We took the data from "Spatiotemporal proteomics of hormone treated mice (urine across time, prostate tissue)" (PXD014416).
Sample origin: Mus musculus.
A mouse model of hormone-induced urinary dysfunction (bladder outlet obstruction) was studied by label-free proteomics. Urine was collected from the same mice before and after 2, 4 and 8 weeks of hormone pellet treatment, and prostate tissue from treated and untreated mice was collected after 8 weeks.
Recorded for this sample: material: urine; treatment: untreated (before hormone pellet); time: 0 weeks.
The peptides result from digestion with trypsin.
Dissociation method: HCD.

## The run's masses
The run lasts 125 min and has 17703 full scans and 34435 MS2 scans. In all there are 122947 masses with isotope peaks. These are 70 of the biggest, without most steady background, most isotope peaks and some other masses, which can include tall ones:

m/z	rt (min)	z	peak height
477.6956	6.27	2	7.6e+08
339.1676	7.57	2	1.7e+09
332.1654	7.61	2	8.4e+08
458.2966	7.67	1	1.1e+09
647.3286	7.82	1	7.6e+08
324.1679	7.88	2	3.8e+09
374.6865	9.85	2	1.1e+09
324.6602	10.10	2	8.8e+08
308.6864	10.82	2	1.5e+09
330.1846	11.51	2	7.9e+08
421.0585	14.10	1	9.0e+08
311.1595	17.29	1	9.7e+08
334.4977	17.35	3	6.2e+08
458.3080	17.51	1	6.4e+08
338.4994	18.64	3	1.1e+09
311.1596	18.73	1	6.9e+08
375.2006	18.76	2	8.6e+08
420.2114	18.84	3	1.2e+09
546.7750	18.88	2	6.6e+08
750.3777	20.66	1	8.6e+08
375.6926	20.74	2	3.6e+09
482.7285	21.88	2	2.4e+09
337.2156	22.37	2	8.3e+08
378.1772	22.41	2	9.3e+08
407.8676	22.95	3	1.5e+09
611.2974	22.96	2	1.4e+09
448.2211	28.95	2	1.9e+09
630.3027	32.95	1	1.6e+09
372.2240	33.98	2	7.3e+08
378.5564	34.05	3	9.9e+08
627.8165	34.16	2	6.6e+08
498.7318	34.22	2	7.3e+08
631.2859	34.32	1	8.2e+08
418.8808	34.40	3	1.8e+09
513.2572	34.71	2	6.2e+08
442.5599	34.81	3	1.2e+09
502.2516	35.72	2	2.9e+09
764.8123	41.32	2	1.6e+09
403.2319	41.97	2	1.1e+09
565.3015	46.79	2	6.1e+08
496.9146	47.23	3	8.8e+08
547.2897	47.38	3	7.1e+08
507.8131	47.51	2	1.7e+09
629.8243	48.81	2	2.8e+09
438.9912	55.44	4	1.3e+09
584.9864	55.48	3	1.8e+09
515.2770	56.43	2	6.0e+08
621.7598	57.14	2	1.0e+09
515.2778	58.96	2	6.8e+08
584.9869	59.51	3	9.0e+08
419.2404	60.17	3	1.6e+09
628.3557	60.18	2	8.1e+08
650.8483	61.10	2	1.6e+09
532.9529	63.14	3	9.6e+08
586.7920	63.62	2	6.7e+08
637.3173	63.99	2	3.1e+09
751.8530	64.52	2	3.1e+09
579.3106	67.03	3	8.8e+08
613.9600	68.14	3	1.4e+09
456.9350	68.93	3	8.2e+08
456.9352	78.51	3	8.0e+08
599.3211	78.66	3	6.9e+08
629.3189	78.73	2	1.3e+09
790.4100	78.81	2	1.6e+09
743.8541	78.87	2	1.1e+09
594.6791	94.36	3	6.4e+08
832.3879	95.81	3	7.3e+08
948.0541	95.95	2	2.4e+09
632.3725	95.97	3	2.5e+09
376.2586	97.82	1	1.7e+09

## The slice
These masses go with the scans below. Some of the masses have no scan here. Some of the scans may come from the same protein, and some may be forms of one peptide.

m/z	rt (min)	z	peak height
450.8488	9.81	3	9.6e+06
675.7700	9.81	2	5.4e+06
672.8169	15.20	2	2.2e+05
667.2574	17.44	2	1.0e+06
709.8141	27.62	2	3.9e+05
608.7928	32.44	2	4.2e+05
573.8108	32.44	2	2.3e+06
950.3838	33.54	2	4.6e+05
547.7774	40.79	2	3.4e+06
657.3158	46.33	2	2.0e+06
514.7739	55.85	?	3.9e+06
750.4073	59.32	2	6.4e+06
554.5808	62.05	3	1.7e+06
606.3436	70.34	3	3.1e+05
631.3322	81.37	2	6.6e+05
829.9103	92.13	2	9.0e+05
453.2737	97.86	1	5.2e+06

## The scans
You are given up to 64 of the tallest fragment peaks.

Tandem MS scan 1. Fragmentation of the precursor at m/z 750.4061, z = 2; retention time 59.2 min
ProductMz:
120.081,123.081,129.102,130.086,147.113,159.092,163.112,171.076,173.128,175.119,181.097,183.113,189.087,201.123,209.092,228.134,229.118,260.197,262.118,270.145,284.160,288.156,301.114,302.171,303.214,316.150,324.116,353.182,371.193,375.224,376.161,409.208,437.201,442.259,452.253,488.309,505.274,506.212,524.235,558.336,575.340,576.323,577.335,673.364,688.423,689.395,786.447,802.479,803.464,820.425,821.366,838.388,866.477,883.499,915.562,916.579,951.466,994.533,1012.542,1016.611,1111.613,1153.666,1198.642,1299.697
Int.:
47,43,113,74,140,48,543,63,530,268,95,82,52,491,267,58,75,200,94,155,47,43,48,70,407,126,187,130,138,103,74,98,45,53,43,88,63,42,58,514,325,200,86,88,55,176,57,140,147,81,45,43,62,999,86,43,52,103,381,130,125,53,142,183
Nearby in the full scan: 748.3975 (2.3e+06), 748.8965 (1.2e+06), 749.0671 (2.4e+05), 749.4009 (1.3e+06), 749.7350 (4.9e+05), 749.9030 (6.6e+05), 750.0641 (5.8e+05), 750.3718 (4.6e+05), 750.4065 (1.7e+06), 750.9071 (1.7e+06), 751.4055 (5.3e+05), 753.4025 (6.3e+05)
Fragment assignments: y1 at 175.12, y5 at 558.34, y6 at 673.36, y7 at 786.45, y8 at 883.50, y9 at 1012.54, y10 at 1111.61, y11 at 1198.64, y12 at 1299.70, b2 at 201.12, b3 at 302.17, y8-NH3 at 866.48, y9-H2O at 994.53, b2-H2O at 183.11, b3-H2O at 284.16, b4-H2O at 371.19, a2 at 173.13, internal TS-H2O at 171.08, internal TS at 189.09, internal NL at 228.13, internal VE at 229.12, internal VTS-H2O at 270.15, internal VTS at 288.16, internal SVE at 316.15
Candidate: TVTSVEPLN[Deamidated]GNLVR - very strong

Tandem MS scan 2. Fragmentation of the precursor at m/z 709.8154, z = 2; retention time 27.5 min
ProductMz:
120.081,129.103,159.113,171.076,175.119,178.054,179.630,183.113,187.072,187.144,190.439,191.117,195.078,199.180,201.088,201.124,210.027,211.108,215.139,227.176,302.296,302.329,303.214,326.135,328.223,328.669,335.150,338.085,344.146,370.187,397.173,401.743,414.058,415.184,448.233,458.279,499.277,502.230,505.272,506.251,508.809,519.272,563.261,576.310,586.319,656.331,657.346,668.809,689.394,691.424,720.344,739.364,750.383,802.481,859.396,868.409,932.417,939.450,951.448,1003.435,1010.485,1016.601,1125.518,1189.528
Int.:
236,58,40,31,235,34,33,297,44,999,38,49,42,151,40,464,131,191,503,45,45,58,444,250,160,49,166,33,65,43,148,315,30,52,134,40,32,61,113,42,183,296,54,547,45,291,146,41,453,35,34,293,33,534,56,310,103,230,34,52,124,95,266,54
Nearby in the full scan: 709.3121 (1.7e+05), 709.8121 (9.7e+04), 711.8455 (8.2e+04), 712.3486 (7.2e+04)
Fragment assignments: y1 at 175.12, y2 at 335.15, y3 at 448.23, y4 at 519.27, y5 at 656.33, y7 at 932.42, y8 at 1003.44, y8++ at 502.23, y10 at 1189.53, b3 at 344.15, b4 at 415.18, y6-CH4SO at 739.36, y7-CH4SO at 868.41, y8-CH4SO at 939.45, y9-CH4SO at 1010.49, y10-CH4SO at 1125.52, b2-H2O at 211.11, b3-H2O at 326.14, b4-H2O at 397.17, a2 at 201.12
Candidate: EVDAAEM[Oxidation]HAIC[Carbamidomethyl]R picked at isotope +1 - very strong

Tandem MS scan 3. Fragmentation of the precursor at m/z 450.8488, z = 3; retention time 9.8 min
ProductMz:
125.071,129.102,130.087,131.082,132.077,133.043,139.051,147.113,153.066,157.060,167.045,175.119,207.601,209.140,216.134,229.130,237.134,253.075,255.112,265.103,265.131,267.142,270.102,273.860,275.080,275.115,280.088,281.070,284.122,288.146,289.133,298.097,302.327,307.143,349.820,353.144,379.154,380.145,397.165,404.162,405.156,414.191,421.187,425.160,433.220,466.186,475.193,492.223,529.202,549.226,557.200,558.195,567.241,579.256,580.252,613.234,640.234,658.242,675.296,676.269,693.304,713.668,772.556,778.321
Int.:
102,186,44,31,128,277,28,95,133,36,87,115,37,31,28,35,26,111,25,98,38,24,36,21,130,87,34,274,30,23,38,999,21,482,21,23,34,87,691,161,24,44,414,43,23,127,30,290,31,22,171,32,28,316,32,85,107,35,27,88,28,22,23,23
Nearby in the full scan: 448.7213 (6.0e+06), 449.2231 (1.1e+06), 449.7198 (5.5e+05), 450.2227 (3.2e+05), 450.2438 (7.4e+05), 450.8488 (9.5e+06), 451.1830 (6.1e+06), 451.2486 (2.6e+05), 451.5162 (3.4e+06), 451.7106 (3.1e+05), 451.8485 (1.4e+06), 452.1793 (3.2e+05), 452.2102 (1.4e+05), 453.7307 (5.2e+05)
Fragment assignments: y1 at 147.11, y2 at 307.14, y3 at 421.19, y4 at 492.22, y5 at 579.26, y6 at 693.30, b2 at 298.10, b3 at 397.17, b4 at 557.20, b5 at 658.24, y1-H2O at 129.10, y1-NH3 at 130.09, y2-H2O at 289.13, y3-NH3 at 404.16, y4-NH3 at 475.19, y6-NH3 at 676.27, b2-H2O at 280.09, b3-H2O at 379.15, b5-H2O at 640.23, a1 at 133.04, a2 at 270.10, a4 at 529.20, internal HV-CO at 209.14, internal HV at 237.13, internal NC[Carbamidomethyl] at 275.08
Candidate: C[Carbamidomethyl]HVC[Carbamidomethyl]TNSANC[Carbamidomethyl]K - very strong

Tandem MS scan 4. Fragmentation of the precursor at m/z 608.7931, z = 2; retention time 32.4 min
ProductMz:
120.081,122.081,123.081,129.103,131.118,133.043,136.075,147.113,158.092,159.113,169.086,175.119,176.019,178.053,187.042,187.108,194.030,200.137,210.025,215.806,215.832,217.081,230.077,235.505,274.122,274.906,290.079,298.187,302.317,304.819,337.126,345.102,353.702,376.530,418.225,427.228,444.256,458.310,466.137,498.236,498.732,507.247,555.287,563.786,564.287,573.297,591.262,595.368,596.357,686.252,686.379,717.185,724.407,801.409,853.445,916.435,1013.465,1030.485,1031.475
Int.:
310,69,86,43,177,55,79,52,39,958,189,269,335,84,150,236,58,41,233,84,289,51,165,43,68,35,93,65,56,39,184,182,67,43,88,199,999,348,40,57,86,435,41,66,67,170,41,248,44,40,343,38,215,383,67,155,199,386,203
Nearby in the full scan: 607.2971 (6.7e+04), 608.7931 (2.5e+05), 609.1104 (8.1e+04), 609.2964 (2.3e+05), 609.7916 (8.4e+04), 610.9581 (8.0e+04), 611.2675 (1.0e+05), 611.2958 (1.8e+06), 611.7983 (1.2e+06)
Fragment assignments: y1 at 175.12, y4 at 444.26, y5 at 573.30, y6 at 686.38, y7 at 801.41, y8 at 916.44, y9 at 1030.49, b2 at 187.11, y1-NH3 at 158.09, y4-NH3 at 427.23, y5-H2O at 555.29, a2 at 159.11, internal ND at 230.08, internal NDD at 345.10
Candidate: SVNDDLEPATR - very strong

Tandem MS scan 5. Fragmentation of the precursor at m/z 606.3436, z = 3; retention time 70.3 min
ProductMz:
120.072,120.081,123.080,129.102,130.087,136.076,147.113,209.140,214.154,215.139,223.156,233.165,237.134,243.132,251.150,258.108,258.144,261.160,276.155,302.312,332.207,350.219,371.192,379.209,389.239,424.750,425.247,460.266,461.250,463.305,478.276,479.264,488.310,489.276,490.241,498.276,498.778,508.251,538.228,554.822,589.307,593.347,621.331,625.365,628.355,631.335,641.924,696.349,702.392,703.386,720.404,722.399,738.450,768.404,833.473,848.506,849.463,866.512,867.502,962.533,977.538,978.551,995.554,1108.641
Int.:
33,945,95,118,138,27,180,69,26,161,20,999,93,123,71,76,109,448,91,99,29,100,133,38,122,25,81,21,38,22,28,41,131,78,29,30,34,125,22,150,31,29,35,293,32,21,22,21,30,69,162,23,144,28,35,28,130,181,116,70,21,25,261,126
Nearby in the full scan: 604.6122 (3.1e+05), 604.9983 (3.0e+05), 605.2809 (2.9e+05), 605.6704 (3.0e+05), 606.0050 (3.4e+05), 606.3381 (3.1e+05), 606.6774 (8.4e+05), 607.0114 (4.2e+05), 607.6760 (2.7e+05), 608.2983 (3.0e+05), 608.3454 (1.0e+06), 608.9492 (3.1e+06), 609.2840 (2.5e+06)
Fragment assignments: nothing assigned
Candidate: no reliable match

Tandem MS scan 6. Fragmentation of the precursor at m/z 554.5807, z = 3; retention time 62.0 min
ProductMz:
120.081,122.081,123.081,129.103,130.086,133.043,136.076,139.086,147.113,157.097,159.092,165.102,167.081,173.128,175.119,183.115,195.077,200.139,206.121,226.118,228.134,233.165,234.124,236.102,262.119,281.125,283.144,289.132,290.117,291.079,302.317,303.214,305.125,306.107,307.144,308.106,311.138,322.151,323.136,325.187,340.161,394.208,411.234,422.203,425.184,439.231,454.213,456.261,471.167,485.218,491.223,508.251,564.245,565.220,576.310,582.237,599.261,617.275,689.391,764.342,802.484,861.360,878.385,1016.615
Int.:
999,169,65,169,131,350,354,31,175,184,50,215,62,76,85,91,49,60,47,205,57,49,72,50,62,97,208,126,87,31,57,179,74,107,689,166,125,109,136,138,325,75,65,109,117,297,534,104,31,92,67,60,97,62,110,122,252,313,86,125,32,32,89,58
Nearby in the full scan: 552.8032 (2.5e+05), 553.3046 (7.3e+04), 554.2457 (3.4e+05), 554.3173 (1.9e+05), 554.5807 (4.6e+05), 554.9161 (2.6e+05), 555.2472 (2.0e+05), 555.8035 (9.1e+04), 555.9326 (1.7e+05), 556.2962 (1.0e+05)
Fragment assignments: y1 at 147.11, y2 at 307.14, y3 at 454.21, y4 at 617.28, y5 at 764.34, y6 at 878.39, b3 at 340.16, b4 at 439.23, b5 at 599.26, y1-H2O at 129.10, y1-NH3 at 130.09, y2-H2O at 289.13, y2-NH3 at 290.12, y6-NH3 at 861.36, b2-NH3 at 195.08, b3-H2O at 322.15, b3-NH3 at 323.14, b4-NH3 at 422.20, b5-NH3 at 582.24, a4 at 411.23, internal QV-CO at 200.14, internal PQ at 226.12, internal QV at 228.13, internal NF-CO at 234.12, internal NF at 262.12, internal FY-CO at 283.14, internal FC[Carbamidomethyl] at 308.11, internal FY at 311.14, internal PQV at 325.19, internal NFY at 425.18, internal YFC[Carbamidomethyl] at 471.17, internal PQVC[Carbamidomethyl] at 485.22, imm. F at 120.08, imm. C(cam) at 133.04, imm. Y at 136.08
Candidate: NPQVC[Carbamidomethyl]PSNFYFC[Carbamidomethyl]K picked at isotope +1 - very strong

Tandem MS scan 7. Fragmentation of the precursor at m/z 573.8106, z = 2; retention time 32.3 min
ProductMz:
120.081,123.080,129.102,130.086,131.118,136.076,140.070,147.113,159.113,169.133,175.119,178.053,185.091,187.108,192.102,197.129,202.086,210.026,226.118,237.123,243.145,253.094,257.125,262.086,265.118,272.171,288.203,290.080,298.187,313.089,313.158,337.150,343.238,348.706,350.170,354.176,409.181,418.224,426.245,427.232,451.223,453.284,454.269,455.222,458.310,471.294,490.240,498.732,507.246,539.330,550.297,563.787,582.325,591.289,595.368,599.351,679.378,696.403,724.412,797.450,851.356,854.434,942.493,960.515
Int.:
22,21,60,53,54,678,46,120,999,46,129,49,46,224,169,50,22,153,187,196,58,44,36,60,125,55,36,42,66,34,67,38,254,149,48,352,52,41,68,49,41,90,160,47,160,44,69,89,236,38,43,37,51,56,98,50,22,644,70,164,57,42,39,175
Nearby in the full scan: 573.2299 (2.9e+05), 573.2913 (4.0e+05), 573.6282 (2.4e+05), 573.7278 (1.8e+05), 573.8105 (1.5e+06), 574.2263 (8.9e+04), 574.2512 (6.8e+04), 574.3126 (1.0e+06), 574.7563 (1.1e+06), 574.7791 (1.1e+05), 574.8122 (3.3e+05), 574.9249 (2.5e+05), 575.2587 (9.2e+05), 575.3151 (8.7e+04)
Fragment assignments: y1 at 147.11, y4 at 471.29, y5 at 599.35, y6 at 696.40, y6++ at 348.71, y7 at 797.45, y8 at 960.52, b2 at 187.11, b3 at 350.17, b4 at 451.22, y1-H2O at 129.10, y1-NH3 at 130.09, y4-H2O at 453.28, y4-NH3 at 454.27, y5-NH3 at 582.33, y6-NH3 at 679.38, a2 at 159.11, internal PV-CO at 169.13, internal PV at 197.13, internal PQ at 226.12, internal YT-CO at 237.12, internal QQ at 257.13, internal YT at 265.12, internal PQQ at 354.18, internal TPQQ at 455.22, internal PQQPV at 550.30, imm. Y at 136.08
Candidate: SVYTPQQPVK - very strong

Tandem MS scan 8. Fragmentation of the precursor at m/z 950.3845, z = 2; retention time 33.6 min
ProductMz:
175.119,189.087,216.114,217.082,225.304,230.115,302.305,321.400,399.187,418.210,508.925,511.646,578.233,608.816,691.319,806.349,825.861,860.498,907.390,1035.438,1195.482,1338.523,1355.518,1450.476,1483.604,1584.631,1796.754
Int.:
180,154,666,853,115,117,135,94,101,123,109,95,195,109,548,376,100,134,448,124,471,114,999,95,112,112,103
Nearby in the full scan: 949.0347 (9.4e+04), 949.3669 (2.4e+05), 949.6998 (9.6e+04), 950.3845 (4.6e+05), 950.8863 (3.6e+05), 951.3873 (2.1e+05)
Fragment assignments: y1 at 175.12, y3 at 418.21, y4 at 578.23, y5 at 691.32, y6 at 806.35, y7 at 907.39, y8 at 1035.44, y9 at 1195.48, y10 at 1355.52, y12 at 1584.63, b2 at 217.08, b4-H2O at 399.19, a2 at 189.09, internal TQ at 230.12
Candidate: SEVTQC[Carbamidomethyl]C[Carbamidomethyl]QTDLC[Carbamidomethyl]NER - very strong

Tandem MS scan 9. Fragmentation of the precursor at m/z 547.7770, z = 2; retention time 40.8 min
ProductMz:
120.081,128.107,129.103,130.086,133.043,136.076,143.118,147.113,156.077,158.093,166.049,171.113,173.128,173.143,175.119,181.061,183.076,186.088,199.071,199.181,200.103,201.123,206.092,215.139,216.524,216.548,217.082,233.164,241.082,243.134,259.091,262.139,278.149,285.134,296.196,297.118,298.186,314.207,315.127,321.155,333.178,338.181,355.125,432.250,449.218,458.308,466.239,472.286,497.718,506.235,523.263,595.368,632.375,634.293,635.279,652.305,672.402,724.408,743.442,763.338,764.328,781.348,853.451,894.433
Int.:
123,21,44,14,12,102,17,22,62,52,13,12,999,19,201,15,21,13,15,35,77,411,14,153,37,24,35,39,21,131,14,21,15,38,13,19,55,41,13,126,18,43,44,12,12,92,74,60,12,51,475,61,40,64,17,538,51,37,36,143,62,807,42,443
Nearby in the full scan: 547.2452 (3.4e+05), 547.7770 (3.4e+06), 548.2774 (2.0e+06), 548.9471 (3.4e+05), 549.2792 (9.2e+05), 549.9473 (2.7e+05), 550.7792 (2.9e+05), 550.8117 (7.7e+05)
Fragment assignments: y1 at 175.12, y2 at 338.18, y4 at 466.24, y5 at 523.26, y6 at 652.31, y7 at 781.35, y8 at 894.43, b2 at 201.12, b3 at 314.21, y1-NH3 at 158.09, y2-NH3 at 321.16, y4-NH3 at 449.22, y5-NH3 at 506.24, y6-H2O at 634.29, y6-NH3 at 635.28, y7-H2O at 763.34, y7-NH3 at 764.33, b3-H2O at 296.20, a2 at 173.13, internal GGA at 186.09, internal IE-CO at 215.14, internal EE-H2O at 241.08, internal IE at 243.13, internal EE at 259.09, internal EGGA at 315.13, imm. Y at 136.08
Candidate: SLIEEGGAYR - very strong

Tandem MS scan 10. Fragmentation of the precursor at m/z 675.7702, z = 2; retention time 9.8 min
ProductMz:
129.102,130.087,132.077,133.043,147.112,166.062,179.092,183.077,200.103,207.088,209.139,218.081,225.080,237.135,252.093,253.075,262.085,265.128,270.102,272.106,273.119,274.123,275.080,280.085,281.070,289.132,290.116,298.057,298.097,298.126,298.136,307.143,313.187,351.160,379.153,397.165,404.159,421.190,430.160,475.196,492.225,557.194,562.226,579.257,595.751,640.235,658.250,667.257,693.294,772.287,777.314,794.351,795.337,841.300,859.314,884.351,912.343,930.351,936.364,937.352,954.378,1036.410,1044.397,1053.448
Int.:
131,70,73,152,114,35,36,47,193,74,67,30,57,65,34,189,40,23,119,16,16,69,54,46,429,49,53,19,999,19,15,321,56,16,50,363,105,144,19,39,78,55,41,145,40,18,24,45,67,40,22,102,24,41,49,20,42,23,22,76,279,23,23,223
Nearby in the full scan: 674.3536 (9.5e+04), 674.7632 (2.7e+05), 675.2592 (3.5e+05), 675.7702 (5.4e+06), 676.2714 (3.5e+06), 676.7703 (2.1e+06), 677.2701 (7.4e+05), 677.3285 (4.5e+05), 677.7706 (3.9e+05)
Same neutral mass as scan 3, in a different charge state and at about the same time. Shared peaks include scan 3's b4, b5, y1, y2, y3, y4, y5 and y6.
Fragment assignments: y1 at 147.11, y2 at 307.14, y3 at 421.19, y4 at 492.23, y5 at 579.26, y6 at 693.29, y7 at 794.35, y8 at 954.38, y9 at 1053.45, y10++ at 595.75, b2 at 298.10, b3 at 397.17, b4 at 557.19, b5 at 658.25, b6 at 772.29, b7 at 859.31, b7++ at 430.16, b8 at 930.35, b9 at 1044.40, y1-H2O at 129.10, y1-NH3 at 130.09, y2-H2O at 289.13, y2-NH3 at 290.12, y3-NH3 at 404.16, y4-NH3 at 475.20, y5-NH3 at 562.23, y7-NH3 at 777.31, y8-H2O at 936.36, y8-NH3 at 937.35, y9-NH3 at 1036.41, b2-H2O at 280.09, b3-H2O at 379.15, b5-H2O at 640.24, b7-H2O at 841.30, b8-H2O at 912.34, a1 at 133.04, a2 at 270.10, precursor-NH3++ at 667.26, internal HV-CO at 209.14, internal HV at 237.14, internal C[Carbamidomethyl]T at 262.09, internal NSA at 273.12, internal NC[Carbamidomethyl] at 275.08
Candidate: C[Carbamidomethyl]HVC[Carbamidomethyl]TNSANC[Carbamidomethyl]K - very strong

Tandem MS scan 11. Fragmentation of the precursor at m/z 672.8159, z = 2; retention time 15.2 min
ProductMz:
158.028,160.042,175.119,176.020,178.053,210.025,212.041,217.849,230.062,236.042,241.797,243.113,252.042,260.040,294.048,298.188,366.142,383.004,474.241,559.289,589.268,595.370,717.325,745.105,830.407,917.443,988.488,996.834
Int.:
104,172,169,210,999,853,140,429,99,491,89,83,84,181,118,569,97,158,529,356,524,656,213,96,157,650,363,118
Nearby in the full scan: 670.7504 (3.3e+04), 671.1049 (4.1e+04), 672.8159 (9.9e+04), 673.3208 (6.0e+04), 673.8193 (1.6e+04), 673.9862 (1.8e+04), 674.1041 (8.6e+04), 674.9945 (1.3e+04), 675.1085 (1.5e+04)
Fragment assignments: y1 at 175.12, y5 at 474.24, y6 at 589.27, y7 at 717.33, y8 at 830.41, y9 at 917.44, y10 at 988.49
Candidate: GGNQASLQN[Deamidated]GNAGR - very strong

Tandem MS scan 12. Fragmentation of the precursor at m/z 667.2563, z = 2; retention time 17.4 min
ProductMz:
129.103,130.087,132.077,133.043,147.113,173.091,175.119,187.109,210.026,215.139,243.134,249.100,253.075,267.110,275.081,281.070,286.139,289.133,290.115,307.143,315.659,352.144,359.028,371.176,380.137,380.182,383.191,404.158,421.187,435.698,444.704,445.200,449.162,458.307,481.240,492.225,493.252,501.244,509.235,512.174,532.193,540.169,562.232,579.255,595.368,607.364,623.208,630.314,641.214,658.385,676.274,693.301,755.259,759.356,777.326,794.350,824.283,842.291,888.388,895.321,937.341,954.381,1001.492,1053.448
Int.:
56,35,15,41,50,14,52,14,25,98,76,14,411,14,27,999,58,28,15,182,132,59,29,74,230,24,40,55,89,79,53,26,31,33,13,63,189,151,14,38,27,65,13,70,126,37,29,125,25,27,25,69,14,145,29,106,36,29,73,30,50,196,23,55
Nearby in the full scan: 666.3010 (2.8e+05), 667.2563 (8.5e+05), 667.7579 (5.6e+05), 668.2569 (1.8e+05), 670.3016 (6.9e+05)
Against scan 3, the neutral mass is about 17.03 Da lighter. Shared peaks include that scan's y1, y2, y3, y4, y5 and y6. Shifted by that mass: scan 3's b2 to 281.07, b3 to 380.14, b4 to 540.17, b5 to 641.21.
Fragment assignments: y1 at 147.11, y2 at 307.14, y3 at 421.19, y4 at 492.23, y5 at 579.26, y6 at 693.30, y7 at 794.35, y8 at 954.38, y9 at 1053.45, b2 at 281.07, b3 at 380.14, b4 at 540.17, b5 at 641.21, b6 at 755.26, b7 at 842.29, y1-H2O at 129.10, y1-NH3 at 130.09, y2-H2O at 289.13, y2-NH3 at 290.12, y3-NH3 at 404.16, y5-NH3 at 562.23, y6-NH3 at 676.27, y7-NH3 at 777.33, y8-NH3 at 937.34, b5-H2O at 623.21, b7-H2O at 824.28, b8-H2O at 895.32, a2 at 253.08, a3 at 352.14, a4 at 512.17, internal NC[Carbamidomethyl] at 275.08, imm. C(cam) at 133.04
Candidate: C[Pyro-carbamidomethyl]HVC[Carbamidomethyl]TNSANC[Carbamidomethyl]K - moderate

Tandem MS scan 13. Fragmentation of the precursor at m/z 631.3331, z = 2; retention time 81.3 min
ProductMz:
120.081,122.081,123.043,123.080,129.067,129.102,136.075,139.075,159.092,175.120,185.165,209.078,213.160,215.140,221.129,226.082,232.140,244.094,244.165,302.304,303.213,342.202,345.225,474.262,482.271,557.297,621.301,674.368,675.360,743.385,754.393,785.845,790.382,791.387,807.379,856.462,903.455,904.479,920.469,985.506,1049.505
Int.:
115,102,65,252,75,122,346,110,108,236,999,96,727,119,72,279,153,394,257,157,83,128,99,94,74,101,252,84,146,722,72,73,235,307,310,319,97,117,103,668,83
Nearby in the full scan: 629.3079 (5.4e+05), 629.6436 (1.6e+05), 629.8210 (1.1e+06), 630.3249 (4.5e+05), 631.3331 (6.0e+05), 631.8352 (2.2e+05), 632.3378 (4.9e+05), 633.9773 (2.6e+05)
Fragment assignments: y1 at 175.12, y2 at 232.14, y3 at 345.23, y4 at 474.26, y5 at 621.30, y6 at 807.38, y7 at 920.47, y8 at 1049.51, b2 at 213.16, b3 at 342.20, y6-CH4SO at 743.39, y7-CH4SO at 856.46, y8-CH4SO at 985.51, a2 at 185.17, imm. W at 159.09
Candidate: VLEIWM[Oxidation]ELGR - very strong

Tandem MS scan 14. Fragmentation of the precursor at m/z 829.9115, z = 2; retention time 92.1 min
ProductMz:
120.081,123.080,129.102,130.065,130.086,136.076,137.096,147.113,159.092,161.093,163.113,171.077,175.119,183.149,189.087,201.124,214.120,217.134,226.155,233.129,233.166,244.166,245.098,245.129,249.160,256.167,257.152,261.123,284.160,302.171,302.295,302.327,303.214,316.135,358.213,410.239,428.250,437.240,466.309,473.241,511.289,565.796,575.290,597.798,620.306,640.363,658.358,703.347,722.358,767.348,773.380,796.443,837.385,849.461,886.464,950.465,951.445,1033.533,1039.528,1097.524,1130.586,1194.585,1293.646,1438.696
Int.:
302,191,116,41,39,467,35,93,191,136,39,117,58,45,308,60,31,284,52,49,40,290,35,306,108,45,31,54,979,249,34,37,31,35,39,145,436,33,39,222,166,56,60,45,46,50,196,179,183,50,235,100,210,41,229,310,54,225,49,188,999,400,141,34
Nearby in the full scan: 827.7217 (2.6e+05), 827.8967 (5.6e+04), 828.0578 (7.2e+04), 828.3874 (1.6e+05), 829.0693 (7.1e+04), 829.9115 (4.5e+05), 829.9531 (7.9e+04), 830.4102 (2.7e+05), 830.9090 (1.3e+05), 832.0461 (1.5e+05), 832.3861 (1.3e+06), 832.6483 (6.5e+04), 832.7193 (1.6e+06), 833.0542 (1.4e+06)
Fragment assignments: y1 at 147.11, y2 at 244.17, y4 at 428.25, y5 at 575.29, y6 at 722.36, y7 at 837.39, y8 at 950.47, y9 at 1097.52, y10 at 1194.59, y10++ at 597.80, b2 at 189.09, b3 at 302.17, y1-H2O at 129.10, y1-NH3 at 130.09, y2-H2O at 226.16, y4-H2O at 410.24, y5-CH4SO at 511.29, y6-CH4SO at 658.36, y7-CH4SO at 773.38, y8-CH4SO at 886.46, y9-CH4SO at 1033.53, y10-CH4SO at 1130.59, y10-CH4SO++ at 565.80, y11-CH4SO at 1293.65, b2-H2O at 171.08, b3-H2O at 284.16, a2 at 161.09, internal SI at 201.12, internal PF-CO at 217.13, internal YP-CO at 233.13, internal M[Oxidation]P at 245.10, internal PF at 245.13, internal YP at 261.12, internal PFL at 358.21, internal PFLD at 473.24, internal PFLDF at 620.31, internal PFLDFM[Oxidation] at 767.35, imm. F at 120.08, imm. Y at 136.08
Candidate: TSIYPFLDFM[Oxidation]PSPK - very strong

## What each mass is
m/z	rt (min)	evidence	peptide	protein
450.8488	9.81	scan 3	C[Carbamidomethyl]HVC[Carbamidomethyl]TNSANC[Carbamidomethyl]K	Ly6d
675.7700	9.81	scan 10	C[Carbamidomethyl]HVC[Carbamidomethyl]TNSANC[Carbamidomethyl]K	Ly6d
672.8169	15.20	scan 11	GGNQASLQN[Deamidated]GNAGR	Sod3
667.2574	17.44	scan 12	C[Pyro-carbamidomethyl]HVC[Carbamidomethyl]TNSANC[Carbamidomethyl]K (uncertain)	Ly6d, if the peptide is right
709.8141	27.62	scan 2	EVDAAEM[Oxidation]HAIC[Carbamidomethyl]R picked at isotope +1	Sod3
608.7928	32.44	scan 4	SVNDDLEPATR	Expressed sequence AI182371 (A2AS37)
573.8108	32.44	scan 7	SVYTPQQPVK	Expressed sequence AI182371 (A2AS37)
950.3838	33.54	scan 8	SEVTQC[Carbamidomethyl]C[Carbamidomethyl]QTDLC[Carbamidomethyl]NER	Ly6d
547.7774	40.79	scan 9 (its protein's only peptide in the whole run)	SLIEEGGAYR	Lcn11 (rests on one peptide)
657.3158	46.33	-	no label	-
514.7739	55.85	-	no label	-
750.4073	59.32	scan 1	TVTSVEPLN[Deamidated]GNLVR	Ly6d
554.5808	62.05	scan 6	NPQVC[Carbamidomethyl]PSNFYFC[Carbamidomethyl]K picked at isotope +1	Ly6d
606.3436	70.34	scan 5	no label	-
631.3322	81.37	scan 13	VLEIWM[Oxidation]ELGR	Sod3
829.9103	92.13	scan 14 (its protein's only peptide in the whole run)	TSIYPFLDFM[Oxidation]PSPK	Btd (rests on one peptide)
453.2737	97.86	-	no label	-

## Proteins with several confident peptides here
- Scans 1, 3, 6, 8 and 10: 4 peptides of Lymphocyte antigen 6D (Ly6d, P35459). These scans cover residues 23-60 and 81-95 of its 127 residues. Scan 12 may belong here too.
- Scans 2, 11 and 13: 3 peptides of Extracellular superoxide dismutase [Cu-Zn] (Sod3, O09164). These scans cover residues 55-64, 67-78 and 204-217 of its 251 residues.
- Scans 4 and 7: 2 peptides of Expressed sequence AI182371 (AI182371, A2AS37). These scans cover residues 141-150 and 155-165 of its 356 residues.